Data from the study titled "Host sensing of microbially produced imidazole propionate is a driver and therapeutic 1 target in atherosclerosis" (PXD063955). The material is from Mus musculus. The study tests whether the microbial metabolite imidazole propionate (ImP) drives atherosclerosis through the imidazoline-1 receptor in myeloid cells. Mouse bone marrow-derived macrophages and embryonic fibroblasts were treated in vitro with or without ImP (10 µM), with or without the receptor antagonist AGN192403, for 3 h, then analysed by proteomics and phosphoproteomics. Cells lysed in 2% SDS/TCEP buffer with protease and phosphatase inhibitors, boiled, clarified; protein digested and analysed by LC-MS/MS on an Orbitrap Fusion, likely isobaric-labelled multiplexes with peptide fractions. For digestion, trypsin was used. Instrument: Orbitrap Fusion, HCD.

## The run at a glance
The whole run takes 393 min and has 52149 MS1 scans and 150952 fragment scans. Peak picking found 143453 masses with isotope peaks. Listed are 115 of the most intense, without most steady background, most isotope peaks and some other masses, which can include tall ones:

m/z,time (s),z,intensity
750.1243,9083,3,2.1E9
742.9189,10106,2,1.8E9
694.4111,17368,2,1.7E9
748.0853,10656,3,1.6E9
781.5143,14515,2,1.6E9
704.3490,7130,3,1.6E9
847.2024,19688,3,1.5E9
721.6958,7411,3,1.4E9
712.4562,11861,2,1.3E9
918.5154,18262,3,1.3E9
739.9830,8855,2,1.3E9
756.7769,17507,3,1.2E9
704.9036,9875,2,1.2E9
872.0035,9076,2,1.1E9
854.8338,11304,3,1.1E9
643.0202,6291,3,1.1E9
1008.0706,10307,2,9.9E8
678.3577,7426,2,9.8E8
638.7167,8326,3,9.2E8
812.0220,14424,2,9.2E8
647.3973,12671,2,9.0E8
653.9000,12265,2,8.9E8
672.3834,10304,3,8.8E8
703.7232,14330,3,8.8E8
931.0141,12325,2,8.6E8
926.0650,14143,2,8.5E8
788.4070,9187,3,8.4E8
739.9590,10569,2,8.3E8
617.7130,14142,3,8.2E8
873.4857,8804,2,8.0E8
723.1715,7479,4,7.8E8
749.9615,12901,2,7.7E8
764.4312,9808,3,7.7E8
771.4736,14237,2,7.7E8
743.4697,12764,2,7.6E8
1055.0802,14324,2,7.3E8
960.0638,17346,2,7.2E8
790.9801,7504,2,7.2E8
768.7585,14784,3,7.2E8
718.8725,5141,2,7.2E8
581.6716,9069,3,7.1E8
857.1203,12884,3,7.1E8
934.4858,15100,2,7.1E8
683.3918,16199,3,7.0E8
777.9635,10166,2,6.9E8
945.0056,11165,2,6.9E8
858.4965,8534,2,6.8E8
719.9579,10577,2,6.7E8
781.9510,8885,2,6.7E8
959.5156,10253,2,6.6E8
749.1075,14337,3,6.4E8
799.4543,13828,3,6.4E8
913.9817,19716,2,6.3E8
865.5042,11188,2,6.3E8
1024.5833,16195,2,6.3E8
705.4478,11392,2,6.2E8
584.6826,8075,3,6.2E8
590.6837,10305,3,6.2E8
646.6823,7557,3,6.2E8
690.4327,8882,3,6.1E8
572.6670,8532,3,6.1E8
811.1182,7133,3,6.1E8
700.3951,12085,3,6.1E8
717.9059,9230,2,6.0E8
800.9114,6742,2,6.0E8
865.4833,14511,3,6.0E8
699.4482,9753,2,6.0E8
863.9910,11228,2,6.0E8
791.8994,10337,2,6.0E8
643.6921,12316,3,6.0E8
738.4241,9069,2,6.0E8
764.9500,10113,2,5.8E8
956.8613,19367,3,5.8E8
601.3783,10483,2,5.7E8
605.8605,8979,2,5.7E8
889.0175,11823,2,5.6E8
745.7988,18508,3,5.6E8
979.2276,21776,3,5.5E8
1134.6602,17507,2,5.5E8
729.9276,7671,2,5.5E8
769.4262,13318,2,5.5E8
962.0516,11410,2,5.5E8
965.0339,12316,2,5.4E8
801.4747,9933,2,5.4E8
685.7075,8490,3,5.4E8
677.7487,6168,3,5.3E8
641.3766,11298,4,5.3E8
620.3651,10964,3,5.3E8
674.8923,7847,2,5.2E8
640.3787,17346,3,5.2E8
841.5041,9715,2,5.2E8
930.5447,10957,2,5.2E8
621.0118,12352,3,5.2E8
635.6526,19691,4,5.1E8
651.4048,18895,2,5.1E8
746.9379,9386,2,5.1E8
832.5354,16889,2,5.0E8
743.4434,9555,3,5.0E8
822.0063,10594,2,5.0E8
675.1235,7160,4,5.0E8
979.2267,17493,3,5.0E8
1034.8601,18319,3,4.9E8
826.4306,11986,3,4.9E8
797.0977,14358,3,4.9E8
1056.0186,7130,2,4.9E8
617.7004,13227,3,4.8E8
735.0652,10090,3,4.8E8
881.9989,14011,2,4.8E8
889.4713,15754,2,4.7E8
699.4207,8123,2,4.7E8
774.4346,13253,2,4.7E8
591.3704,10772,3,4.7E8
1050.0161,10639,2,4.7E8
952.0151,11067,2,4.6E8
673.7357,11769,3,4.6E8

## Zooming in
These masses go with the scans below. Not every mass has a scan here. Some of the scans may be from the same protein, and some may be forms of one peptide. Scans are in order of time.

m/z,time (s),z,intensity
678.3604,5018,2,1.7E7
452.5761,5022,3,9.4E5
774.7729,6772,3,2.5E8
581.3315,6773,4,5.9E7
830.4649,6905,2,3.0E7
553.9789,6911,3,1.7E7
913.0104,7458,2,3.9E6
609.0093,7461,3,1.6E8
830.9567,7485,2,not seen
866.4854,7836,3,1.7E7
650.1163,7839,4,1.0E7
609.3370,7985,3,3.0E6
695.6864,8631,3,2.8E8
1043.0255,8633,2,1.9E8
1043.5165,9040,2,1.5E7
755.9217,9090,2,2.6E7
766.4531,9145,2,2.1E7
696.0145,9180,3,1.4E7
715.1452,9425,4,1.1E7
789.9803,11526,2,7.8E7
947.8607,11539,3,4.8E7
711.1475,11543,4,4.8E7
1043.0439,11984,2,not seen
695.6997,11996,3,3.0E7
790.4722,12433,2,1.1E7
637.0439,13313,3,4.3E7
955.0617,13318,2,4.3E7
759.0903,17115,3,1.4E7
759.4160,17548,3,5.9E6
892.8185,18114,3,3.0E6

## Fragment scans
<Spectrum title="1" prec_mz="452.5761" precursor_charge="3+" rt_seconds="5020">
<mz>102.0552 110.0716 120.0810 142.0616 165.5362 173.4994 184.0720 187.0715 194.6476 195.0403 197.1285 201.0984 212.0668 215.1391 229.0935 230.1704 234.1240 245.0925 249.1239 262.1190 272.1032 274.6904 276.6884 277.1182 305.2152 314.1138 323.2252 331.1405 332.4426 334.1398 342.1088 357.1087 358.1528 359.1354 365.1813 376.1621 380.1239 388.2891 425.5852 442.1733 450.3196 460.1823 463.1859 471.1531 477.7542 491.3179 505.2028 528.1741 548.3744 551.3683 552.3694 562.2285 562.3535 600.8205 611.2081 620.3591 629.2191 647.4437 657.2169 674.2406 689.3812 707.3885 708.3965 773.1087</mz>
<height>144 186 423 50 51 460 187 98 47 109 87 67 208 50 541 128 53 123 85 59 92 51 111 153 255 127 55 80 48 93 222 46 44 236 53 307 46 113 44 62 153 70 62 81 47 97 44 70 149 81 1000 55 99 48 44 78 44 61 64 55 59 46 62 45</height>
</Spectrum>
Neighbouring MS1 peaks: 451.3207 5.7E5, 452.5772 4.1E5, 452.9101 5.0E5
ID: NNFEGEITK(tmtpro)
Chance of being right: 98%
Fragment ions:
m/z 102.0552: E immonium
m/z 120.0810: F immonium
m/z 201.0984: a_2
m/z 212.0668: b_2-NH3
m/z 229.0935: b_2
m/z 276.6884: y_2++
m/z 305.2152: tag ion
m/z 334.1398: internal FEG
m/z 358.1528: b_3-H2O
m/z 359.1354: b_3-NH3
m/z 376.1621: b_3
m/z 463.1859: internal FEGE
m/z 505.2028: b_4
m/z 552.3694: y_2
m/z 562.2285: b_5
m/z 647.4437: y_3-H2O
m/z 674.2406: b_6-NH3

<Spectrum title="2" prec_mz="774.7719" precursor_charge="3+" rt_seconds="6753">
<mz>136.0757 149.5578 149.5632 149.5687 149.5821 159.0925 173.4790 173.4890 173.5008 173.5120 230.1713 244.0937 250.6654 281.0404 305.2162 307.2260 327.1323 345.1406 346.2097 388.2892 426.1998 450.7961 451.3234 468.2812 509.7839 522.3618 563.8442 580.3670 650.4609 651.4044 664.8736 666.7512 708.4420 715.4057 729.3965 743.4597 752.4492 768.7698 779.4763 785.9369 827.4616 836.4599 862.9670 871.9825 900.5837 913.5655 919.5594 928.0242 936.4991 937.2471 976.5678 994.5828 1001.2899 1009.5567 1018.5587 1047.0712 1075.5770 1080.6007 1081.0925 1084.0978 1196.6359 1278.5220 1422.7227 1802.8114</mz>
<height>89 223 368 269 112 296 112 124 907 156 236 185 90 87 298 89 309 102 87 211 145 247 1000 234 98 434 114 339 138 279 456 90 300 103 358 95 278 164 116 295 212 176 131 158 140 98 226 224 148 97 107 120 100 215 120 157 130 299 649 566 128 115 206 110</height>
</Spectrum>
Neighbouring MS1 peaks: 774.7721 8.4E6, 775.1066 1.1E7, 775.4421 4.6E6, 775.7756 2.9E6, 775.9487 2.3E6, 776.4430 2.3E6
ID: (tmtpro)-YK(tmtpro)PESDELTAEK(tmtpro)
Chance of being right: 99%
Fragment ions:
m/z 136.0757: Y immonium
m/z 305.2162: tag ion
m/z 450.7961: b_2++
m/z 451.3234: y_1
m/z 468.2812: b_1
m/z 563.8442: b_4++
m/z 580.3670: y_2
m/z 651.4044: y_3
m/z 664.8736: b_6++
m/z 729.3965: b_7++
m/z 752.4492: y_4
m/z 768.7698: parent-H2O+++
m/z 785.9369: b_8++
m/z 827.4616: b_9-H2O++
m/z 836.4599: b_9++
m/z 862.9670: b_10-H2O++
m/z 871.9825: b_10++
m/z 900.5837: b_2
m/z 928.0242: y_11++
m/z 936.4991: b_11++
m/z 976.5678: y_6-H2O
m/z 994.5828: y_6
m/z 1196.6359: y_8
m/z 1422.7227: y_10

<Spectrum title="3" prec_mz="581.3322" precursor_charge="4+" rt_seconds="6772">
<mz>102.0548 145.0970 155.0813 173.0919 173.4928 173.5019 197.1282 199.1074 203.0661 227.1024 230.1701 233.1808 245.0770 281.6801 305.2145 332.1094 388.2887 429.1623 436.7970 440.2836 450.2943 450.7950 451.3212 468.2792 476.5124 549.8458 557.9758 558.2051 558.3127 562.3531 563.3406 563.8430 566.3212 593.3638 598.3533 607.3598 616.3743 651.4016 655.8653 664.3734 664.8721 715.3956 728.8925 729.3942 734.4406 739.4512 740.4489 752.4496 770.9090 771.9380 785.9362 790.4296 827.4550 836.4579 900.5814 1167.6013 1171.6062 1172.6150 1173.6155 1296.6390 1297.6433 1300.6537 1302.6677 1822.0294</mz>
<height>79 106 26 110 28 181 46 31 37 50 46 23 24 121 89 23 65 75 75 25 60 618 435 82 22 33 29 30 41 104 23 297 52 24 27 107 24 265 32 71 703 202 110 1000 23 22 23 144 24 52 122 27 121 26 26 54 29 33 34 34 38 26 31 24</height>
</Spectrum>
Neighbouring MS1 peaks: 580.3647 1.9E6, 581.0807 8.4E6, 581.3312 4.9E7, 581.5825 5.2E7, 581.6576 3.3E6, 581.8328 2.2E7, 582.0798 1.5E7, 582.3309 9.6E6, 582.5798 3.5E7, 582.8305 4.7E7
The same neutral mass as scan 2, at another charge and at about the same time. The peaks in common include scan 2's b_4++, b_6++, b_7++, b_8++, b_9++, y_1, y_3 and y_4.
ID: (tmtpro)-YK(tmtpro)PESDELTAEK(tmtpro)
Chance of being right: 99%
Fragment ions:
m/z 102.0548: E immonium
m/z 145.0970: internal TA-CO
m/z 155.0813: internal TA-H2O
m/z 173.0919: internal TA
m/z 199.1074: internal PE-CO
m/z 203.0661: internal SD
m/z 227.1024: internal PE
m/z 245.0770: internal DE
m/z 281.6801: y_2-H2O++
m/z 305.2145: tag ion
m/z 332.1094: internal ESD
m/z 429.1623: internal PESD
m/z 440.2836: a_1
m/z 450.7950: b_2++
m/z 451.3212: y_1
m/z 468.2792: b_1
m/z 558.2051: internal PESDE
m/z 562.3531: y_2-H2O
m/z 563.3406: y_2-NH3
m/z 563.8430: b_4++
m/z 598.3533: b_5-H2O++
m/z 607.3598: b_5++
m/z 651.4016: y_3
m/z 655.8653: b_6-H2O++
m/z 664.8721: b_6++
m/z 729.3942: b_7++
m/z 734.4406: y_4-H2O
m/z 752.4496: y_4
m/z 785.9362: b_8++
m/z 827.4550: b_9-H2O++
m/z 836.4579: b_9++
m/z 900.5814: b_2

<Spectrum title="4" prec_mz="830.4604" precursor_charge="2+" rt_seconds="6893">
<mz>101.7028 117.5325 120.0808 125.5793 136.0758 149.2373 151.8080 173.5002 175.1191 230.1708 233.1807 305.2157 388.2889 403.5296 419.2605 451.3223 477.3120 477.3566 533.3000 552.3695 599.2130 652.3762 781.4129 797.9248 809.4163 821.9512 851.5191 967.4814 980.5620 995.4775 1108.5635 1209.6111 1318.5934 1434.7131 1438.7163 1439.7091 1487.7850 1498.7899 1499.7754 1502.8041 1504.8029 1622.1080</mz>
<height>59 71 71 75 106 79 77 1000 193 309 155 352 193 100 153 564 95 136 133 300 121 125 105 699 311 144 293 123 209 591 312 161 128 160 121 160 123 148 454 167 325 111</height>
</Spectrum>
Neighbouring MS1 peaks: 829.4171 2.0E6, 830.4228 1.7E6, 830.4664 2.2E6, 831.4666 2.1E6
Against scan 1, this peptide measures about 304.20 Da heavier. Recurring here: scan 1's y_2. Moved by the same mass: scan 1's b_2 to 533.3000, b_4 to 809.4163.
ID: (tmtpro)-NNFEGEITK(tmtpro)
Chance of being right: 90%
Fragment ions:
m/z 120.0808: F immonium
m/z 305.2157: tag ion
m/z 419.2605: b_1
m/z 451.3223: y_1
m/z 533.3000: b_2
m/z 552.3695: y_2
m/z 652.3762: a_3
m/z 809.4163: b_4
m/z 821.9512: parent-NH3++
m/z 851.5191: y_5
m/z 967.4814: a_6
m/z 980.5620: y_6
m/z 995.4775: b_6
m/z 1108.5635: b_7
m/z 1209.6111: b_8

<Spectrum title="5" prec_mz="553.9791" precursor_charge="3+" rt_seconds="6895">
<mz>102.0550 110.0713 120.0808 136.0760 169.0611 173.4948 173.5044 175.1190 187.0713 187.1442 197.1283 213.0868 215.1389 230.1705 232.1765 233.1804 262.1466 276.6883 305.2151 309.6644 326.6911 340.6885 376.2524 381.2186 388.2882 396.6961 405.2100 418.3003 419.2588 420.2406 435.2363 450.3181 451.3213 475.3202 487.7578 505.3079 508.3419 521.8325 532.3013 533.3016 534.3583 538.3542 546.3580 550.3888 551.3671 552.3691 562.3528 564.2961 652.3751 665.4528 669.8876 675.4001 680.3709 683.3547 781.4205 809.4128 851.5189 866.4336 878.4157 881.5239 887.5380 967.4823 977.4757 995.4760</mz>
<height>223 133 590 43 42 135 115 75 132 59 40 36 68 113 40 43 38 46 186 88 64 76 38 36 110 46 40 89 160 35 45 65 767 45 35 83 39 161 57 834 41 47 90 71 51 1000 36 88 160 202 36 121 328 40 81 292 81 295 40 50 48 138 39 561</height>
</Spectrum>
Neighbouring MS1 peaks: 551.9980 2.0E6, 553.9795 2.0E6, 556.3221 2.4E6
The same neutral mass as scan 4, in a different charge state and at about the same time. Recurring here: scan 4's b_1, b_2, b_4, b_6, y_1, y_2 and y_5.
ID: (tmtpro)-NNFEGEITK(tmtpro)
Chance of being right: 99%
Fragment ions:
m/z 102.0550: E immonium
m/z 120.0808: F immonium
m/z 169.0611: internal EG-H2O
m/z 187.0713: internal EG
m/z 187.1442: internal IT-CO
m/z 197.1283: internal IT-H2O
m/z 215.1389: internal IT
m/z 276.6883: y_2++
m/z 305.2151: tag ion
m/z 419.2588: b_1
m/z 451.3213: y_1
m/z 505.3079: a_2
m/z 533.3016: b_2
m/z 534.3583: y_2-H2O
m/z 552.3691: y_2
m/z 652.3751: a_3
m/z 665.4528: y_3
m/z 680.3709: b_3
m/z 781.4205: a_4
m/z 809.4128: b_4
m/z 851.5189: y_5
m/z 866.4336: b_5
m/z 967.4823: a_6
m/z 977.4757: b_6-H2O
m/z 995.4760: b_6

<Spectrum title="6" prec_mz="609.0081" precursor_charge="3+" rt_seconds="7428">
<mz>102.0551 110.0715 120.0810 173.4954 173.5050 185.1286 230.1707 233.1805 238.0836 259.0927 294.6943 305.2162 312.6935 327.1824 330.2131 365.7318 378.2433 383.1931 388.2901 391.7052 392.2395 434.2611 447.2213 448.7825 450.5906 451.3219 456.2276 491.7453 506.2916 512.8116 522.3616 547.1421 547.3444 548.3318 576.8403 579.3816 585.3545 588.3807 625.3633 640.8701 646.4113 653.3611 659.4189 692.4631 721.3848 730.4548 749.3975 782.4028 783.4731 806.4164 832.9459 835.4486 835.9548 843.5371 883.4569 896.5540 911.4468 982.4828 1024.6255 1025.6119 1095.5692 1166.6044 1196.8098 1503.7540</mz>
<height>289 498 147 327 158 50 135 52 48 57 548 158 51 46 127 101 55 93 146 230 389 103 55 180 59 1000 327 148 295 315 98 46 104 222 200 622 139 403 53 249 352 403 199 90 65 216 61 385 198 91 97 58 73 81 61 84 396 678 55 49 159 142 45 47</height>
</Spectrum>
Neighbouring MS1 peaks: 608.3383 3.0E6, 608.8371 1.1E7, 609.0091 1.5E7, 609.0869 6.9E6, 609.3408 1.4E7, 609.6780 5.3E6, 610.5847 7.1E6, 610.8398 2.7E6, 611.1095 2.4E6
ID: (tmtpro)-SNFEEALAAHK(tmtpro)
Chance of being right: 99%
Fragment ions:
m/z 102.0551: E immonium
m/z 110.0715: H immonium
m/z 120.0810: F immonium
m/z 185.1286: internal AL
m/z 259.0927: internal EE
m/z 294.6943: y_2++
m/z 305.2162: tag ion
m/z 330.2131: y_3++
m/z 365.7318: y_4++
m/z 451.3219: y_1
m/z 506.2916: b_2
m/z 588.3807: y_2
m/z 625.3633: a_3
m/z 653.3611: b_3
m/z 659.4189: y_3
m/z 730.4548: y_4
m/z 782.4028: b_4
m/z 843.5371: y_5
m/z 883.4569: a_5
m/z 911.4468: b_5
m/z 982.4828: b_6
m/z 1025.6119: y_7-H2O
m/z 1095.5692: b_7
m/z 1166.6044: b_8

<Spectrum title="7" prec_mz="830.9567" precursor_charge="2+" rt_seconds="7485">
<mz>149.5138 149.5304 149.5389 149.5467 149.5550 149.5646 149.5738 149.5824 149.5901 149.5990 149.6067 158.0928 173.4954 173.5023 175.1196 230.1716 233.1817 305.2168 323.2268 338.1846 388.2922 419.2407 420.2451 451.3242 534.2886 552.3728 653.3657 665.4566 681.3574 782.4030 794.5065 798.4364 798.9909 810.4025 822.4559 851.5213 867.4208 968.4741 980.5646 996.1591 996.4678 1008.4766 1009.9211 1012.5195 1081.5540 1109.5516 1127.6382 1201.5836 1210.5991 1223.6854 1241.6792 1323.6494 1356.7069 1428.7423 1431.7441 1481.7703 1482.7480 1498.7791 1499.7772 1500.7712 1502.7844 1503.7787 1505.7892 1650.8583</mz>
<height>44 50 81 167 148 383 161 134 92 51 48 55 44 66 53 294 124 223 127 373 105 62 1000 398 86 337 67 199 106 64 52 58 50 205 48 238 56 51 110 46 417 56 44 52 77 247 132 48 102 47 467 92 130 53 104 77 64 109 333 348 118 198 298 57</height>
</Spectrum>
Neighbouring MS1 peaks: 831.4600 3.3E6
Relative to scan 5, this peptide measures about 0.98 Da heavier. Recurring here: scan 5's y_1, y_2, y_3 and y_5. Shifted by that mass: scan 5's b_1 to 420.2451, b_2 to 534.2886, b_3 to 681.3574, b_4 to 810.4025, b_5 to 867.4208.
ID: (tmtpro)-N(deam)NFEGEITK(tmtpro)
Chance of being right: 99%
Fragment ions:
m/z 305.2168: tag ion
m/z 420.2451: b_1
m/z 451.3242: y_1
m/z 534.2886: b_2
m/z 552.3728: y_2
m/z 653.3657: a_3
m/z 665.4566: y_3
m/z 681.3574: b_3
m/z 782.4030: a_4
m/z 794.5065: y_4
m/z 810.4025: b_4
m/z 822.4559: parent-NH3++
m/z 851.5213: y_5
m/z 867.4208: b_5
m/z 968.4741: a_6
m/z 980.5646: y_6
m/z 996.4678: b_6
m/z 1081.5540: a_7
m/z 1109.5516: b_7
m/z 1127.6382: y_7
m/z 1210.5991: b_8
m/z 1241.6792: y_8

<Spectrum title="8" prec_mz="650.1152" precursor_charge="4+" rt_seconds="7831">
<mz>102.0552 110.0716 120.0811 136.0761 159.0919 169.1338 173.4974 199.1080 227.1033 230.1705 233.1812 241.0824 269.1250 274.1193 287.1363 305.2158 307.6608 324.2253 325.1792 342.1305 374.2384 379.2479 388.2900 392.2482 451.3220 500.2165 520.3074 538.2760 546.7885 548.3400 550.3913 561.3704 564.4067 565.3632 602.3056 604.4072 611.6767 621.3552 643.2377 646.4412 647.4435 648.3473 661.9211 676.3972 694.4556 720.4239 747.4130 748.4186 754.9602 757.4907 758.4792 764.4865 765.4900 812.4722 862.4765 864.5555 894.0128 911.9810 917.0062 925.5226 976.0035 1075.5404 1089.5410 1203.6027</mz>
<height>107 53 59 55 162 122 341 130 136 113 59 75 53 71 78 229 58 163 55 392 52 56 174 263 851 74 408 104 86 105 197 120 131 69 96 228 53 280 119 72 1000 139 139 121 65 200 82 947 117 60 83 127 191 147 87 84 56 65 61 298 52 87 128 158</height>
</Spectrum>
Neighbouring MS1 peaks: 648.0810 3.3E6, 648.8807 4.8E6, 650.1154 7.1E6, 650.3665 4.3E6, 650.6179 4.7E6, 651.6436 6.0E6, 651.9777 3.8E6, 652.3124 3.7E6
ID: (tmtpro)-SQEVPEDWDK(tmtpro)QPVK(tmtpro)
Chance of being right: 99%
Fragment ions:
m/z 102.0552: E immonium
m/z 159.0919: W immonium
m/z 199.1080: internal PE-CO
m/z 227.1033: internal PE
m/z 305.2158: tag ion
m/z 324.2253: y_3++
m/z 342.1305: internal PED
m/z 392.2482: b_1
m/z 451.3220: y_1
m/z 520.3074: b_2
m/z 548.3400: internal DK(tmtpro)
m/z 550.3913: y_2
m/z 561.3704: internal K(tmtpro)Q
m/z 604.4072: y_5++
m/z 621.3552: a_3
m/z 643.2377: internal PEDWD
m/z 647.4435: y_3
m/z 661.9211: y_6++
m/z 676.3972: internal DK(tmtpro)Q
m/z 720.4239: a_4
m/z 748.4186: b_4
m/z 754.9602: y_7++
m/z 757.4907: y_4-H2O
m/z 758.4792: y_4-NH3
m/z 812.4722: y_8++
m/z 862.4765: internal WDK(tmtpro)Q
m/z 911.9810: b_10++
m/z 917.0062: y_10-NH3++
m/z 925.5226: y_10++
m/z 976.0035: b_11++
m/z 1075.5404: internal PEDWDK(tmtpro)
m/z 1089.5410: b_7

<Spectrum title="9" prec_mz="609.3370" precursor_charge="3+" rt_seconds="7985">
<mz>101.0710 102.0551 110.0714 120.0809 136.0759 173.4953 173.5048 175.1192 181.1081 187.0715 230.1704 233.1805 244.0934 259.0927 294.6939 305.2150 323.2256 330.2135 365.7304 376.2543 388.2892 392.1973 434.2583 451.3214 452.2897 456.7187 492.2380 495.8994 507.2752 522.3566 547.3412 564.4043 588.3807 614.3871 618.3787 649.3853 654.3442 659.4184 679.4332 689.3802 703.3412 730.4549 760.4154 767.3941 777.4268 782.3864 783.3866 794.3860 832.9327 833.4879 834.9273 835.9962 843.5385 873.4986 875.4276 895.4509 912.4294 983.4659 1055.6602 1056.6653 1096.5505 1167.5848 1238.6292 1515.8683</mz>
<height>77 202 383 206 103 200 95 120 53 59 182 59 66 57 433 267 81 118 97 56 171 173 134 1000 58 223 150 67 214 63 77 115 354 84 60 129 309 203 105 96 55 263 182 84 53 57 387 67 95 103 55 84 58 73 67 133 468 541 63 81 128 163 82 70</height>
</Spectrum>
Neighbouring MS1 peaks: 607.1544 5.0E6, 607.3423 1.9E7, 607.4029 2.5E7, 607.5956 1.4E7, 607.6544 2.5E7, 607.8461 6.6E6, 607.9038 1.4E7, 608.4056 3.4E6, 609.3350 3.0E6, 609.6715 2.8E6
Compared with scan 6, this peptide measures about 0.99 Da heavier. The peaks in common include scan 6's y_1, y_2, y_2++, y_3, y_3++, y_4, y_4++ and y_5. Shifted by that mass: that scan's b_2 to 507.2752, b_3 to 654.3442, b_4 to 783.3866, b_5 to 912.4294, b_6 to 983.4659.
ID: (tmtpro)-SN(deam)FEEALAAHK(tmtpro)
Chance of being right: 98%
Fragment ions:
m/z 102.0551: E immonium
m/z 110.0714: H immonium
m/z 120.0809: F immonium
m/z 259.0927: internal EE
m/z 294.6939: y_2++
m/z 305.2150: tag ion
m/z 330.2135: y_3++
m/z 365.7304: y_4++
m/z 451.3214: y_1
m/z 507.2752: b_2
m/z 588.3807: y_2
m/z 654.3442: b_3
m/z 659.4184: y_3
m/z 730.4549: y_4
m/z 783.3866: b_4
m/z 843.5385: y_5
m/z 912.4294: b_5
m/z 983.4659: b_6
m/z 1096.5505: b_7
m/z 1167.5848: b_8
m/z 1238.6292: b_9

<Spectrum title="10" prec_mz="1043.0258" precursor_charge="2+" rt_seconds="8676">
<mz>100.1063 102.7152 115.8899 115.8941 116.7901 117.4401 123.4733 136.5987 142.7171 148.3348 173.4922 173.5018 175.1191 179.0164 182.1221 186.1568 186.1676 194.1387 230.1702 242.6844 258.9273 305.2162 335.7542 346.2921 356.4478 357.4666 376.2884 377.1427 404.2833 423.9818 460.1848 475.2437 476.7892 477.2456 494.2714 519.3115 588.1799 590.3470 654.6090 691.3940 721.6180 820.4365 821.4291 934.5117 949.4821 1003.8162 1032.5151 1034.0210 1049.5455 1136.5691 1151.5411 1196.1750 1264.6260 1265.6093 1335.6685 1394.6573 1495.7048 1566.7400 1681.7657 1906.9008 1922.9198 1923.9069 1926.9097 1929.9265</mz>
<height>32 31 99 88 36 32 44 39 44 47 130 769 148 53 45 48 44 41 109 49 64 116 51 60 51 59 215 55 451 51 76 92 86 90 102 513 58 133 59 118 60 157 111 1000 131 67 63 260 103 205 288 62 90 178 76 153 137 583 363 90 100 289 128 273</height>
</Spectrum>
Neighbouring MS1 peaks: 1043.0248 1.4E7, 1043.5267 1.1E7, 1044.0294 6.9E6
ID: (tmtpro)-VDATEESDLAQQYGVR
Chance of being right: 99%
Fragment ions:
m/z 175.1191: y_1
m/z 305.2162: tag ion
m/z 376.2884: a_1
m/z 404.2833: b_1
m/z 477.2456: y_4-NH3
m/z 494.2714: y_4
m/z 519.3115: b_2
m/z 590.3470: b_3
m/z 691.3940: b_4
m/z 820.4365: b_5
m/z 821.4291: y_7
m/z 934.5117: y_8
m/z 949.4821: b_6
m/z 1032.5151: y_9-NH3
m/z 1034.0210: parent-H2O++
m/z 1049.5455: y_9
m/z 1136.5691: y_10
m/z 1151.5411: b_8
m/z 1264.6260: b_9
m/z 1265.6093: y_11
m/z 1335.6685: b_10
m/z 1394.6573: y_12
m/z 1495.7048: y_13
m/z 1566.7400: y_14
m/z 1681.7657: y_15

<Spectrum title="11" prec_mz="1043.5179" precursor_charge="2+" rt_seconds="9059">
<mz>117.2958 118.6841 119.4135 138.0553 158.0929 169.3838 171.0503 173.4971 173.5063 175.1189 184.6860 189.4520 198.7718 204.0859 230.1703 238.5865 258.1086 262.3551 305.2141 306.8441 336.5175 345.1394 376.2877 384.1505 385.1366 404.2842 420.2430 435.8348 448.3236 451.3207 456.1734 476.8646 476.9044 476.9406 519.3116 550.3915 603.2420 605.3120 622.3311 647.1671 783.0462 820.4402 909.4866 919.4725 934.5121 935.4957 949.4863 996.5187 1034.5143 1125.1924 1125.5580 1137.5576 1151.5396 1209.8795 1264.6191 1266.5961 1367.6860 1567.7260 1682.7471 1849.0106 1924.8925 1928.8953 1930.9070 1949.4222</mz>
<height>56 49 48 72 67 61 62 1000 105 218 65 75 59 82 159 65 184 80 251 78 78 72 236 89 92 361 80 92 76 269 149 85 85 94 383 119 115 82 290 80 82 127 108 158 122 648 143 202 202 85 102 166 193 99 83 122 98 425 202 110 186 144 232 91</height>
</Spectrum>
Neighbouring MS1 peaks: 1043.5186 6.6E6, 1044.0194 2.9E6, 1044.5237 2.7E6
Relative to scan 10, this peptide measures about 0.98 Da heavier. The peaks in common include scan 10's b_1, b_2, b_5, b_6, b_8, b_9 and y_1. Moved by the same mass: that scan's y_8 to 935.4957, y_10 to 1137.5576, y_11 to 1266.5961, y_14 to 1567.7260, y_15 to 1682.7471.
ID: (tmtpro)-VDATEESDLAQ(deam)QYGVR
Chance of being right: 95%
Fragment ions:
m/z 158.0929: y_1-NH3
m/z 175.1189: y_1
m/z 305.2141: tag ion
m/z 376.2877: a_1
m/z 404.2842: b_1
m/z 519.3116: b_2
m/z 605.3120: y_5-NH3
m/z 622.3311: y_5
m/z 820.4402: b_5
m/z 935.4957: y_8
m/z 949.4863: b_6
m/z 1034.5143: parent-H2O++
m/z 1137.5576: y_10
m/z 1151.5396: b_8
m/z 1264.6191: b_9
m/z 1266.5961: y_11
m/z 1567.7260: y_14
m/z 1682.7471: y_15

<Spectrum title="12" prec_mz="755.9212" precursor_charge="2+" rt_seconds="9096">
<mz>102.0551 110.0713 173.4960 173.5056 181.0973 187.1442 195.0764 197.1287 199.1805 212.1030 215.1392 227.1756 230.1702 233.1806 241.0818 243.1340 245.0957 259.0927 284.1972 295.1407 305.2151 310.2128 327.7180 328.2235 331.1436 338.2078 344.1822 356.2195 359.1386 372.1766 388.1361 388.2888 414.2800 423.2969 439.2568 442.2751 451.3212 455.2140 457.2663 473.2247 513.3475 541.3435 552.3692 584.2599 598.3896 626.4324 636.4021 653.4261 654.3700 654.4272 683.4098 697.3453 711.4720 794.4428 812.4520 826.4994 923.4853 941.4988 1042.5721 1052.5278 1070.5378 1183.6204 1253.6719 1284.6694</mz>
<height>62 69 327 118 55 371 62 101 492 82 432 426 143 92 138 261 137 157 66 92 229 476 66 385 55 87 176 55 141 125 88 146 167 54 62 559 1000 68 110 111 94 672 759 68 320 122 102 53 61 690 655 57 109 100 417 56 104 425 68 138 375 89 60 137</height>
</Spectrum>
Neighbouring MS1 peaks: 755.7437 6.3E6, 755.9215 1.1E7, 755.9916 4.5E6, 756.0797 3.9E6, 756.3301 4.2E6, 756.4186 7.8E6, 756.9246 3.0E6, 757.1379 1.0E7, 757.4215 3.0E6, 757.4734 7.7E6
ID: LITLEEEMTK(tmtpro)
Chance of being right: 99%
Fragment ions:
m/z 102.0551: E immonium
m/z 187.1442: internal IT-CO
m/z 197.1287: internal IT-H2O
m/z 199.1805: a_2
m/z 215.1392: internal IT
m/z 227.1756: b_2
m/z 241.0818: internal EE-H2O
m/z 243.1340: internal LE
m/z 259.0927: internal EE
m/z 305.2151: tag ion
m/z 310.2128: b_3-H2O
m/z 328.2235: b_3
m/z 344.1822: internal TLE
m/z 372.1766: internal LEE
m/z 388.1361: internal EEE
m/z 423.2969: b_4-H2O
m/z 451.3212: y_1
m/z 457.2663: internal ITLE
m/z 473.2247: internal TLEE
m/z 552.3692: y_2
m/z 683.4098: y_3
m/z 794.4428: y_4-H2O
m/z 812.4520: y_4
m/z 923.4853: y_5-H2O
m/z 941.4988: y_5
m/z 1052.5278: y_6-H2O
m/z 1070.5378: y_6
m/z 1183.6204: y_7
m/z 1284.6694: y_8

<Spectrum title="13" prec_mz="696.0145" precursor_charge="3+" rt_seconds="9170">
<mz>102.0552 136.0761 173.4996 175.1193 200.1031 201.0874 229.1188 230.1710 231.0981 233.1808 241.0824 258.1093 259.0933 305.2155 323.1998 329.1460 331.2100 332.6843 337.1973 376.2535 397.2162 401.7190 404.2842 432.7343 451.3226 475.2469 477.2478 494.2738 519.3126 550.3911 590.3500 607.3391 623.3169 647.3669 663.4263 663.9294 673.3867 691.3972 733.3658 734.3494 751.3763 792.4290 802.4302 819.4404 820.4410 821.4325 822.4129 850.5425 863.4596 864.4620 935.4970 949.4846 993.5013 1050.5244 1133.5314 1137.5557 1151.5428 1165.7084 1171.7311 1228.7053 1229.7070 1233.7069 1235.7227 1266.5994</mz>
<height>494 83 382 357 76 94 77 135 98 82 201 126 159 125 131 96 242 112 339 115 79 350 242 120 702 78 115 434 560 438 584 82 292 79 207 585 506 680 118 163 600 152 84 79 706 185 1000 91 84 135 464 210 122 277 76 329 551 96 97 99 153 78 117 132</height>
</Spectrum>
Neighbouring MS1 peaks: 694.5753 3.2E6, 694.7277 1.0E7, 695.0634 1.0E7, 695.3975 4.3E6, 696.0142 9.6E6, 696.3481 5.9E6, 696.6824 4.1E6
Same neutral mass as scan 11, in a different charge state, but 2 min later. A modification may sit on another residue here, which would move the fragments between the two sites. The peaks in common include that scan's b_2, b_5, b_6, b_8, y_1, y_8, y_10 and y_11.
ID: (tmtpro)-VDATEESDLAQQ(deam)YGVR
Chance of being right: 98%
Fragment ions:
m/z 102.0552: E immonium
m/z 136.0761: Y immonium
m/z 175.1193: y_1
m/z 200.1031: internal AQ
m/z 229.1188: internal DL
m/z 231.0981: internal TE
m/z 241.0824: internal EE-H2O
m/z 258.1093: internal QQ(deam)
m/z 259.0933: internal EE
m/z 305.2155: tag ion
m/z 329.1460: internal AQQ(deam)
m/z 331.2100: y_3
m/z 404.2842: b_1
m/z 477.2478: y_4-NH3
m/z 494.2738: y_4
m/z 519.3126: b_2
m/z 590.3500: b_3
m/z 623.3169: y_5
m/z 673.3867: b_4-H2O
m/z 691.3972: b_4
m/z 734.3494: y_6-NH3
m/z 751.3763: y_6
m/z 802.4302: b_5-H2O
m/z 820.4410: b_5
m/z 822.4129: y_7
m/z 935.4970: y_8
m/z 949.4846: b_6
m/z 1050.5244: y_9
m/z 1133.5314: b_8-H2O
m/z 1137.5557: y_10
m/z 1151.5428: b_8
m/z 1266.5994: y_11

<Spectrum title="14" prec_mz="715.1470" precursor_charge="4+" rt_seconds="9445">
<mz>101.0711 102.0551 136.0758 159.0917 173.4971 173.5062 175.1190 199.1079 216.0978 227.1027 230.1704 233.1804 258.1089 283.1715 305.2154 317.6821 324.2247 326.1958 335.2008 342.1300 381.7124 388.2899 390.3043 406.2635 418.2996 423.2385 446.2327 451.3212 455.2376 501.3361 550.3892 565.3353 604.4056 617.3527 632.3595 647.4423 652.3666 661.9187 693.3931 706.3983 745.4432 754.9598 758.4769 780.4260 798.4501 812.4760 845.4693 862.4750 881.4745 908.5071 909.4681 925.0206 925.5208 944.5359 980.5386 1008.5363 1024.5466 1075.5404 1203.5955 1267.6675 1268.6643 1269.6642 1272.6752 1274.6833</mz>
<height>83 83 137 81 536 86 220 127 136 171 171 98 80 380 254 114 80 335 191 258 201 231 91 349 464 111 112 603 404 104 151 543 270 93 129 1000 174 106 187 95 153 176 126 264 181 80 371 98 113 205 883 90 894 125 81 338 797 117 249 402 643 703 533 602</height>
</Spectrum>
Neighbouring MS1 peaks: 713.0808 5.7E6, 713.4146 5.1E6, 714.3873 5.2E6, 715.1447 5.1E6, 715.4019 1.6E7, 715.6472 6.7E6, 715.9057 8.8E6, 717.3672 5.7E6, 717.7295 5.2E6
Against scan 8, the neutral mass is about 260.13 Da heavier. Recurring here: that scan's y_2, y_3, y_3++, y_5++, y_6++, y_7++, y_8++ and y_10++. Moved by the same mass: scan 8's b_1 to 652.3666 (b_3 here), b_2 to 780.4260 (b_4 here), b_4 to 1008.5363 (b_6 here).
ID: (tmtpro)-LM(ox)SQEVPEDWDK(tmtpro)QPVK(tmtpro)
Chance of being right: 99%
Fragment ions:
m/z 101.0711: Q immonium
m/z 102.0551: E immonium
m/z 159.0917: W immonium
m/z 305.2154: tag ion
m/z 324.2247: y_3++
m/z 342.1300: internal PED
m/z 390.3043: a_1
m/z 418.2996: b_1
m/z 451.3212: y_1
m/z 501.3361: b_2-CH4SO
m/z 550.3892: y_2
m/z 565.3353: b_2
m/z 604.4056: y_5++
m/z 617.3527: y_10+++
m/z 647.4423: y_3
m/z 652.3666: b_3
m/z 661.9187: y_6++
m/z 693.3931: y_12+++
m/z 754.9598: y_7++
m/z 758.4769: y_4-NH3
m/z 780.4260: b_4
m/z 812.4760: y_8++
m/z 845.4693: b_5-CH4SO
m/z 862.4750: internal WDK(tmtpro)Q
m/z 881.4745: a_5
m/z 909.4681: b_5
m/z 925.5208: y_10++
m/z 944.5359: b_6-CH4SO
m/z 980.5386: a_6
m/z 1008.5363: b_6
m/z 1075.5404: internal PEDWDK(tmtpro)

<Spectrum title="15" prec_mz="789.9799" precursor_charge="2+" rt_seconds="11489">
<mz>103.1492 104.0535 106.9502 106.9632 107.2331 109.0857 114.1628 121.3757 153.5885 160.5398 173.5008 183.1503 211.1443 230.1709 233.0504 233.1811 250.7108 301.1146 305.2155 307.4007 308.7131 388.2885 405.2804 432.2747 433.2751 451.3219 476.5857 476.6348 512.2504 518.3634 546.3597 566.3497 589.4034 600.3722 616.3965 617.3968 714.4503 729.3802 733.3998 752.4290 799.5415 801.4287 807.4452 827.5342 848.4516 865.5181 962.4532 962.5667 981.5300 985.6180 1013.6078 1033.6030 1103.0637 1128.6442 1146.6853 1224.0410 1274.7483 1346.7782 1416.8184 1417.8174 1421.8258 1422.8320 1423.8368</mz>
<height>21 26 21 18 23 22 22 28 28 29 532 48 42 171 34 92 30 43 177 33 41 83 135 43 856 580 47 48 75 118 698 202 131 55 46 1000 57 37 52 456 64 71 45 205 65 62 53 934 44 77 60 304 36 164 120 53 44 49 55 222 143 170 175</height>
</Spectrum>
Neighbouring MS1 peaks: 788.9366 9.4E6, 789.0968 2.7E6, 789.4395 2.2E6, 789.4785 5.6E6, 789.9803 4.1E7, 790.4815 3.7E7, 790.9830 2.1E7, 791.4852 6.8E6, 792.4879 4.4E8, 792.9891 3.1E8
ID: (tmtpro)-QLAPIWDK(tmtpro)
Chance of being right: 99%
Fragment ions:
m/z 183.1503: internal PI-CO
m/z 211.1443: internal PI
m/z 305.2155: tag ion
m/z 405.2804: a_1
m/z 433.2751: b_1
m/z 451.3219: y_1
m/z 512.2504: internal PIWD
m/z 518.3634: a_2
m/z 546.3597: b_2
m/z 566.3497: y_2
m/z 589.4034: a_3
m/z 600.3722: b_3-NH3
m/z 617.3968: b_3
m/z 714.4503: b_4
m/z 752.4290: y_3
m/z 799.5415: a_5
m/z 827.5342: b_5
m/z 865.5181: y_4
m/z 962.5667: y_5
m/z 985.6180: a_6
m/z 1013.6078: b_6
m/z 1033.6030: y_6
m/z 1128.6442: b_7
m/z 1146.6853: y_7

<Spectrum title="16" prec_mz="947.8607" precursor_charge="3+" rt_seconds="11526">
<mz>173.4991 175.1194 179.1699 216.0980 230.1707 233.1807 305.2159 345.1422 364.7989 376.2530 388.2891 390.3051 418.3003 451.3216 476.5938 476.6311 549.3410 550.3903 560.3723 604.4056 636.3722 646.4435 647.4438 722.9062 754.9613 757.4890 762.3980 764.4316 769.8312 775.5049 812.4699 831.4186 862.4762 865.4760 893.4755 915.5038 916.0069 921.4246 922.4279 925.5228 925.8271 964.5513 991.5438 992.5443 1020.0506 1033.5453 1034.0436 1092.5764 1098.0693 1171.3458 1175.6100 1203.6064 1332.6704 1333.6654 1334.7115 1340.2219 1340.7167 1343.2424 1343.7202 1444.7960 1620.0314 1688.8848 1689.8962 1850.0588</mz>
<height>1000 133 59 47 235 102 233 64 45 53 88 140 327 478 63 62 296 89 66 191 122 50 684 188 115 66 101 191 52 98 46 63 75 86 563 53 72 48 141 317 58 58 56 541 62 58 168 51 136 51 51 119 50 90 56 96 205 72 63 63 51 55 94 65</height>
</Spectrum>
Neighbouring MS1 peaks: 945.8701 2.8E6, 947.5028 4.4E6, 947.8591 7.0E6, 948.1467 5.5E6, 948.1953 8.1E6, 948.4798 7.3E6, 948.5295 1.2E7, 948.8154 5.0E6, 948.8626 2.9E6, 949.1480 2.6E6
Compared with scan 14, this peptide measures about 16.00 Da lighter. Recurring here: that scan's b_1, y_1, y_2, y_3, y_5++, y_7++, y_8++ and y_10++. Moved by the same mass: scan 14's b_2 to 549.3410, b_3 to 636.3722, b_4 to 764.4316, b_5 to 893.4755, b_6 to 992.5443.
ID: (tmtpro)-LMSQEVPEDWDK(tmtpro)QPVK(tmtpro)
Chance of being right: 99%
Fragment ions:
m/z 216.0980: internal SQ
m/z 305.2159: tag ion
m/z 345.1422: internal SQE
m/z 390.3051: a_1
m/z 418.3003: b_1
m/z 451.3216: y_1
m/z 549.3410: b_2
m/z 550.3903: y_2
m/z 604.4056: y_5++
m/z 636.3722: b_3
m/z 647.4438: y_3
m/z 754.9613: y_7++
m/z 757.4890: y_4-H2O
m/z 764.4316: b_4
m/z 775.5049: y_4
m/z 812.4699: y_8++
m/z 862.4762: internal WDK(tmtpro)Q
m/z 865.4760: a_5
m/z 893.4755: b_5
m/z 925.5228: y_10++
m/z 964.5513: a_6
m/z 992.5443: b_6
m/z 1034.0436: b_12++
m/z 1098.0693: b_13++
m/z 1333.6654: b_9

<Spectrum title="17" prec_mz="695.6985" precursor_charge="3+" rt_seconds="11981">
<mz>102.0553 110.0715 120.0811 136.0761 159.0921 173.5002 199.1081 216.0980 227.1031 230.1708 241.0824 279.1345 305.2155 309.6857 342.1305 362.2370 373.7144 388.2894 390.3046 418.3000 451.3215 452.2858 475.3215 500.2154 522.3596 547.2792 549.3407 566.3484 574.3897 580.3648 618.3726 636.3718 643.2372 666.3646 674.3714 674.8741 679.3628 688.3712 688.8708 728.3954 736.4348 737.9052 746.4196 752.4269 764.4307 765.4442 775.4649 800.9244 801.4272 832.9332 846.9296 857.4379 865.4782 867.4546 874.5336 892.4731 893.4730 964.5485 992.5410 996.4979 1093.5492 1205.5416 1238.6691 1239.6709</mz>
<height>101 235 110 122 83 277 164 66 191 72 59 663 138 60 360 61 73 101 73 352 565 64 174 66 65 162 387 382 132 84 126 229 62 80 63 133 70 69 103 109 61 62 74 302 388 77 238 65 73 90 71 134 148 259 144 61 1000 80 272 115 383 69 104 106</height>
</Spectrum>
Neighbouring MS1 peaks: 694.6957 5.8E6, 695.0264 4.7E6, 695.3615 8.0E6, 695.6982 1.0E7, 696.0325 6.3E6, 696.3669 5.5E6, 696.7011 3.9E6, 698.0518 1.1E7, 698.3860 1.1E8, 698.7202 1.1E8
Compared with scan 16, the neutral mass is about 756.49 Da lighter. The peaks in common include that scan's b_1, b_2, b_3, b_4, b_5, b_6 and y_1. Moved by the same mass, divided by the ion's charge: scan 16's y_10++ to 547.2792 (y_6++ here).
ID: (tmtpro)-LMSQEVPEDWDK(tmtpro)
Chance of being right: 99%
Fragment ions:
m/z 102.0553: E immonium
m/z 159.0921: W immonium
m/z 199.1081: internal PE-CO
m/z 216.0980: internal SQ
m/z 227.1031: internal PE
m/z 305.2155: tag ion
m/z 342.1305: internal PED
m/z 390.3046: a_1
m/z 418.3000: b_1
m/z 451.3215: y_1
m/z 547.2792: y_6++
m/z 549.3407: b_2
m/z 566.3484: y_2
m/z 636.3718: b_3
m/z 643.2372: internal PEDWD
m/z 736.4348: a_4
m/z 746.4196: b_4-H2O
m/z 752.4269: y_3
m/z 764.4307: b_4
m/z 865.4782: a_5
m/z 867.4546: y_4
m/z 893.4730: b_5
m/z 964.5485: a_6
m/z 992.5410: b_6
m/z 996.4979: y_5
m/z 1093.5492: y_6

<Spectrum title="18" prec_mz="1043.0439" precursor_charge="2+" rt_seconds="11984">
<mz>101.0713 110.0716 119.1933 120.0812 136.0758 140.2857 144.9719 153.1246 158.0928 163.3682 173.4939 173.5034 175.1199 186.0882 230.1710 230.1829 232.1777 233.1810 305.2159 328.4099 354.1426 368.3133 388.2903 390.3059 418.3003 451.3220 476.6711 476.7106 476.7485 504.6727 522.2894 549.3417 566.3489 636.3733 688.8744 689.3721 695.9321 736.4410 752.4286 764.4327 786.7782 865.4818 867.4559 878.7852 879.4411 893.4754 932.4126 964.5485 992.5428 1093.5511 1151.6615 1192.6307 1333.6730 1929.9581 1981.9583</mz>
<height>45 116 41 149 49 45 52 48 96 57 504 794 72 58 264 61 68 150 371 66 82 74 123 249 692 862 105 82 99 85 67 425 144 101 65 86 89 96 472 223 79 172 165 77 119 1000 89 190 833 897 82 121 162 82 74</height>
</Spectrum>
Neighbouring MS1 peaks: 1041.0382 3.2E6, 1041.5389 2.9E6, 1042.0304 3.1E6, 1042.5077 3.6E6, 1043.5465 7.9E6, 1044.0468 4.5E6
Same neutral mass as scan 17, in a different charge state and at about the same time. The peaks in common include that scan's b_4, b_5, b_6, y_1, y_2, y_3, y_4 and y_6.
ID: (tmtpro)-LMSQEVPEDWDK(tmtpro)
Chance of being right: 99%
Fragment ions:
m/z 101.0713: Q immonium
m/z 305.2159: tag ion
m/z 390.3059: a_1
m/z 418.3003: b_1
m/z 451.3220: y_1
m/z 549.3417: b_2
m/z 566.3489: y_2
m/z 636.3733: b_3
m/z 736.4410: a_4
m/z 752.4286: y_3
m/z 764.4327: b_4
m/z 865.4818: a_5
m/z 867.4559: y_4
m/z 893.4754: b_5
m/z 964.5485: a_6
m/z 992.5428: b_6
m/z 1093.5511: y_6
m/z 1192.6307: y_7
m/z 1333.6730: b_9

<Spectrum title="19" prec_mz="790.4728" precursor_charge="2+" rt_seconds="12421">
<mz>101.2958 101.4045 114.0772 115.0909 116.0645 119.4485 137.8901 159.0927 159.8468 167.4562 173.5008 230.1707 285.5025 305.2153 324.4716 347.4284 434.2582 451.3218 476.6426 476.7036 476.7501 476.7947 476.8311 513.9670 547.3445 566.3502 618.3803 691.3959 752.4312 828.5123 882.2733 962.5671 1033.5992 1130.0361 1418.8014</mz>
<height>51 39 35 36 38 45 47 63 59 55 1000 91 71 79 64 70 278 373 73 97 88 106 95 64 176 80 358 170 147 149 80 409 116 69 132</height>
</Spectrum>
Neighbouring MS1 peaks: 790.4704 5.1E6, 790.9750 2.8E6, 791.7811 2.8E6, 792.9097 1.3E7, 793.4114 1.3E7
Relative to scan 15, this peptide measures about 0.99 Da heavier. The peaks in common include scan 15's y_1, y_2, y_3, y_5 and y_6. Moved by the same mass: scan 15's b_1 to 434.2582, b_2 to 547.3445, b_3 to 618.3803, b_5 to 828.5123.
ID: (tmtpro)-Q(deam)LAPIWDK(tmtpro)
Chance of being right: 99%
Fragment ions:
m/z 159.0927: W immonium
m/z 305.2153: tag ion
m/z 434.2582: b_1
m/z 451.3218: y_1
m/z 547.3445: b_2
m/z 566.3502: y_2
m/z 618.3803: b_3
m/z 752.4312: y_3
m/z 828.5123: b_5
m/z 962.5671: y_5
m/z 1033.5992: y_6

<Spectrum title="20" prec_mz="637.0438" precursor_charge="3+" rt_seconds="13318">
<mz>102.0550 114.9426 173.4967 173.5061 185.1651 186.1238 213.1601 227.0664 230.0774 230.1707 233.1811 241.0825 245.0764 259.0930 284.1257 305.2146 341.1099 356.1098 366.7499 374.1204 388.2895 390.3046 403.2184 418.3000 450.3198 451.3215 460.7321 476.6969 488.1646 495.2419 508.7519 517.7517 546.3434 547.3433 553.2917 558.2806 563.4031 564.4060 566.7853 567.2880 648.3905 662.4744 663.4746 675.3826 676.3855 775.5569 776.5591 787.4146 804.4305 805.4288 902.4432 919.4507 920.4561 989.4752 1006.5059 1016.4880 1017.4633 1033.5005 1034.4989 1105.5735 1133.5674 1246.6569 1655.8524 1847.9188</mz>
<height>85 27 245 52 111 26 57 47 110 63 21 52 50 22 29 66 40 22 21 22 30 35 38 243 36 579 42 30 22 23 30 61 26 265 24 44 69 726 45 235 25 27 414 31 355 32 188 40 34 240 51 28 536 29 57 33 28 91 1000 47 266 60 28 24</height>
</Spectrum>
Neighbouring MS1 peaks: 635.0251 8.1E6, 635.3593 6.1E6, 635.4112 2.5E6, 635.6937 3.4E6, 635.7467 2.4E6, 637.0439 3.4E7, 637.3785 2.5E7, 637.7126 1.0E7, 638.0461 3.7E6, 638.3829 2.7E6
ID: (tmtpro)-LEEEDNVLVLK(tmtpro)
Chance of being right: 99%
Fragment ions:
m/z 102.0550: E immonium
m/z 185.1651: internal VL-CO
m/z 213.1601: internal VL
m/z 227.0664: internal ED-H2O
m/z 230.0774: internal DN
m/z 241.0825: internal EE-H2O
m/z 245.0764: internal ED
m/z 259.0930: internal EE
m/z 305.2146: tag ion
m/z 356.1098: internal EED-H2O
m/z 374.1204: internal EED
m/z 390.3046: a_1
m/z 418.3000: b_1
m/z 451.3215: y_1
m/z 488.1646: internal EEDN
m/z 547.3433: b_2
m/z 564.4060: y_2
m/z 648.3905: a_3
m/z 663.4746: y_3
m/z 676.3855: b_3
m/z 776.5591: y_4
m/z 787.4146: b_4-H2O
m/z 805.4288: b_4
m/z 902.4432: b_5-H2O
m/z 920.4561: b_5
m/z 1006.5059: a_6
m/z 1016.4880: b_6-H2O
m/z 1034.4989: b_6
m/z 1105.5735: a_7
m/z 1133.5674: b_7
m/z 1246.6569: b_8

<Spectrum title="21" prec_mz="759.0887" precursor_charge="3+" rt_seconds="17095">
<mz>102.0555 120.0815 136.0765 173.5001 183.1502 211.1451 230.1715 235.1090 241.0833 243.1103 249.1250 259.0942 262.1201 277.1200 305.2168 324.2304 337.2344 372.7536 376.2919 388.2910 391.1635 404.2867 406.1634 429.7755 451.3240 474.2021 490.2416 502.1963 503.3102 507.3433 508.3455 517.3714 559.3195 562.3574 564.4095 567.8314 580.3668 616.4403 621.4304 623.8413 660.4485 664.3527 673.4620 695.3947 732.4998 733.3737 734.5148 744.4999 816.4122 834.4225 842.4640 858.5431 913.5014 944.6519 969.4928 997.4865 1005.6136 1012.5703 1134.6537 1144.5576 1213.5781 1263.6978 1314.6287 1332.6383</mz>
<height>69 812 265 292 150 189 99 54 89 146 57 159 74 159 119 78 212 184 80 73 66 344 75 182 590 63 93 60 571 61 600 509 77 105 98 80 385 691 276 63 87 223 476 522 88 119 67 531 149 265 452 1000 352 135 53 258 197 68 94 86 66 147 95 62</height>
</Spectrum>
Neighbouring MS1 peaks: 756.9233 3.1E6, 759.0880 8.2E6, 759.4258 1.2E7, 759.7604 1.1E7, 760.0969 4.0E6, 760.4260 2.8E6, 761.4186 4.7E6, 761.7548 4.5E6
ID: (tmtpro)-VLVGANFEEVAFDEK(tmtpro)
Chance of being right: 99%
Fragment ions:
m/z 102.0555: E immonium
m/z 120.0815: F immonium
m/z 241.0833: internal EE-H2O
m/z 243.1103: internal GAN
m/z 249.1250: internal FE-CO
m/z 259.0942: internal EE
m/z 262.1201: internal NF
m/z 277.1200: internal FE
m/z 305.2168: tag ion
m/z 376.2919: a_1
m/z 391.1635: internal NFE
m/z 404.2867: b_1
m/z 406.1634: internal FEE
m/z 451.3240: y_1
m/z 517.3714: b_2
m/z 562.3574: y_2-H2O
m/z 580.3668: y_2
m/z 616.4403: b_3
m/z 673.4620: b_4
m/z 695.3947: y_3
m/z 744.4999: b_5
m/z 842.4640: y_4
m/z 858.5431: b_6
m/z 913.5014: y_5
m/z 1005.6136: b_7
m/z 1012.5703: y_6
m/z 1134.6537: b_8
m/z 1263.6978: b_9

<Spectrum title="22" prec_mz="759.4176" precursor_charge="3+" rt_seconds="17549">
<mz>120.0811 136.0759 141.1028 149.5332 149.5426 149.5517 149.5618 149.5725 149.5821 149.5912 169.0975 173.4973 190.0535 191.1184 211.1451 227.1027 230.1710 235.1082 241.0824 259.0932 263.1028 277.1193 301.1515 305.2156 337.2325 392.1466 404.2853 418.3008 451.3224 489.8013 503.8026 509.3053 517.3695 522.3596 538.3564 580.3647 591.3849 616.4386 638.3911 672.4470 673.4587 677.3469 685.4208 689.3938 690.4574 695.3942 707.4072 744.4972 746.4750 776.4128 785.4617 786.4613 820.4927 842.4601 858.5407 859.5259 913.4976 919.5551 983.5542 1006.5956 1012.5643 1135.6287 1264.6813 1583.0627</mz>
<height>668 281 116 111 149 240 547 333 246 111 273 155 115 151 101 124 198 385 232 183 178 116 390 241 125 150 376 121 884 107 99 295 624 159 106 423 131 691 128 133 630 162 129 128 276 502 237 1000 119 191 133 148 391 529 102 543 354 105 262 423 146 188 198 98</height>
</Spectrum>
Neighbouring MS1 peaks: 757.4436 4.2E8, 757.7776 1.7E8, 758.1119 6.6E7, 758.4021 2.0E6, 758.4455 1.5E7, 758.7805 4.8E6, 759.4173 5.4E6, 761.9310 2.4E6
Compared with scan 21, this peptide measures about 0.99 Da heavier. The peaks in common include that scan's b_4, b_5, y_1, y_2, y_3, y_4, y_5 and y_6. Shifted by that mass: that scan's b_6 to 859.5259, b_7 to 1006.5956, b_8 to 1135.6287, b_9 to 1264.6813.
ID: (tmtpro)-VLVGAN(deam)FEEVAFDEK(tmtpro)
Chance of being right: 99%
Fragment ions:
m/z 120.0811: F immonium
m/z 235.1082: internal N(deam)F-CO
m/z 241.0824: internal EE-H2O
m/z 259.0932: internal EE
m/z 263.1028: internal N(deam)F
m/z 277.1193: internal FE
m/z 305.2156: tag ion
m/z 392.1466: internal N(deam)FE
m/z 404.2853: b_1
m/z 451.3224: y_1
m/z 517.3695: b_2
m/z 580.3647: y_2
m/z 616.4386: b_3
m/z 673.4587: b_4
m/z 695.3942: y_3
m/z 744.4972: b_5
m/z 842.4601: y_4
m/z 859.5259: b_6
m/z 913.4976: y_5
m/z 1006.5956: b_7
m/z 1012.5643: y_6
m/z 1135.6287: b_8
m/z 1264.6813: b_9

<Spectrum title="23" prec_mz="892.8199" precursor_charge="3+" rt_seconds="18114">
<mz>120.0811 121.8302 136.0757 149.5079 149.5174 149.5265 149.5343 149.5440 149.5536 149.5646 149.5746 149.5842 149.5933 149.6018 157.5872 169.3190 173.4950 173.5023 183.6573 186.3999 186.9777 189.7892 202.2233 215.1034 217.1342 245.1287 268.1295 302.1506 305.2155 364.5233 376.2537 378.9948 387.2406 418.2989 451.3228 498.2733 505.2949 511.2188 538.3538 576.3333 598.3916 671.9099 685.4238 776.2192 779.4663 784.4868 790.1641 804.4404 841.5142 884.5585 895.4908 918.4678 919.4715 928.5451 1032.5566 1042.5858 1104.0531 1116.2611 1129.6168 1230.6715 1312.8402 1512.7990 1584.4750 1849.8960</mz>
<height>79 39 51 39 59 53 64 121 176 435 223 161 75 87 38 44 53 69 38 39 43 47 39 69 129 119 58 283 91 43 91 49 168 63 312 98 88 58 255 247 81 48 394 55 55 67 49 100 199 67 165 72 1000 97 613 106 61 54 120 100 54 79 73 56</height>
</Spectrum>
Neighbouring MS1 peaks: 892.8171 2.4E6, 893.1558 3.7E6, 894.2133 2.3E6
ID: (tmtpro)-AEAIDDIPFGITSNSGVFSK(tmtpro)
Chance of being right: 99%
Fragment ions:
m/z 120.0811: F immonium
m/z 217.1342: internal PF-CO
m/z 245.1287: internal PF
m/z 302.1506: internal PFG
m/z 305.2155: tag ion
m/z 376.2537: b_1
m/z 451.3228: y_1
m/z 505.2949: b_2
m/z 538.3538: y_2
m/z 576.3333: b_3
m/z 685.4238: y_3
m/z 784.4868: y_4
m/z 804.4404: b_5
m/z 841.5142: y_5
m/z 919.4715: b_6
m/z 928.5451: y_6
m/z 1032.5566: b_7
m/z 1042.5858: y_7
m/z 1129.6168: b_8
m/z 1230.6715: y_9

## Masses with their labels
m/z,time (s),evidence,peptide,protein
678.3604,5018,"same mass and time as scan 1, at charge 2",NNFEGEITK(tmtpro),P4hb
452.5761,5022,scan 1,NNFEGEITK(tmtpro),P4hb
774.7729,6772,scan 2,(tmtpro)-YK(tmtpro)PESDELTAEK(tmtpro),P4hb
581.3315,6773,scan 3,(tmtpro)-YK(tmtpro)PESDELTAEK(tmtpro),P4hb
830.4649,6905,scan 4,(tmtpro)-NNFEGEITK(tmtpro),P4hb
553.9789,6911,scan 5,(tmtpro)-NNFEGEITK(tmtpro),P4hb
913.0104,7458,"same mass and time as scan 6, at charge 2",(tmtpro)-SNFEEALAAHK(tmtpro),P4hb
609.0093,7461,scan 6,(tmtpro)-SNFEEALAAHK(tmtpro),P4hb
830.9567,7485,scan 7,(tmtpro)-N(deam)NFEGEITK(tmtpro),P4hb
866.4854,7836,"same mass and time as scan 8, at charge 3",(tmtpro)-SQEVPEDWDK(tmtpro)QPVK(tmtpro),P4hb
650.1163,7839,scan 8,(tmtpro)-SQEVPEDWDK(tmtpro)QPVK(tmtpro),P4hb
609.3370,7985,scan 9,(tmtpro)-SN(deam)FEEALAAHK(tmtpro),P4hb
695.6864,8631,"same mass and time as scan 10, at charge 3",(tmtpro)-VDATEESDLAQQYGVR,P4hb
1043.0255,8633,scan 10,(tmtpro)-VDATEESDLAQQYGVR,P4hb
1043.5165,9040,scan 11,(tmtpro)-VDATEESDLAQ(deam)QYGVR,P4hb
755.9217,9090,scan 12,LITLEEEMTK(tmtpro),P4hb
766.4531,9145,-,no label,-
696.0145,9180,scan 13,(tmtpro)-VDATEESDLAQQ(deam)YGVR,P4hb
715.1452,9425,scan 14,(tmtpro)-LM(ox)SQEVPEDWDK(tmtpro)QPVK(tmtpro),P4hb
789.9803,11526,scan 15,(tmtpro)-QLAPIWDK(tmtpro),P4hb
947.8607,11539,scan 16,(tmtpro)-LMSQEVPEDWDK(tmtpro)QPVK(tmtpro),P4hb
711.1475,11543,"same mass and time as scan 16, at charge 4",(tmtpro)-LMSQEVPEDWDK(tmtpro)QPVK(tmtpro),P4hb
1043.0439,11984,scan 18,(tmtpro)-LMSQEVPEDWDK(tmtpro),P4hb
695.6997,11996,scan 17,(tmtpro)-LMSQEVPEDWDK(tmtpro),P4hb
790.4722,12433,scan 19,(tmtpro)-Q(deam)LAPIWDK(tmtpro),P4hb
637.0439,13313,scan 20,(tmtpro)-LEEEDNVLVLK(tmtpro),P4hb
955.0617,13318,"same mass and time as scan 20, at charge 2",(tmtpro)-LEEEDNVLVLK(tmtpro),P4hb
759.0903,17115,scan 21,(tmtpro)-VLVGANFEEVAFDEK(tmtpro),P4hb
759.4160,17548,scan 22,(tmtpro)-VLVGAN(deam)FEEVAFDEK(tmtpro),P4hb
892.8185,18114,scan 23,(tmtpro)-AEAIDDIPFGITSNSGVFSK(tmtpro),P4hb

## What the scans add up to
- Scans 1, 2, 3, 4, 5, 6, 7, 8, 9, 10, 11, 12, 13, 14, 15, 16, 17, 18, 19, 20, 21, 22 and 23: 12 peptides of Protein disulfide-isomerase (P4hb, P09103). These scans cover residues 22-32, 34-44, 84-99, 178-197, 216-224, 319-340, 357-387 and 404-411 of its 509 residues.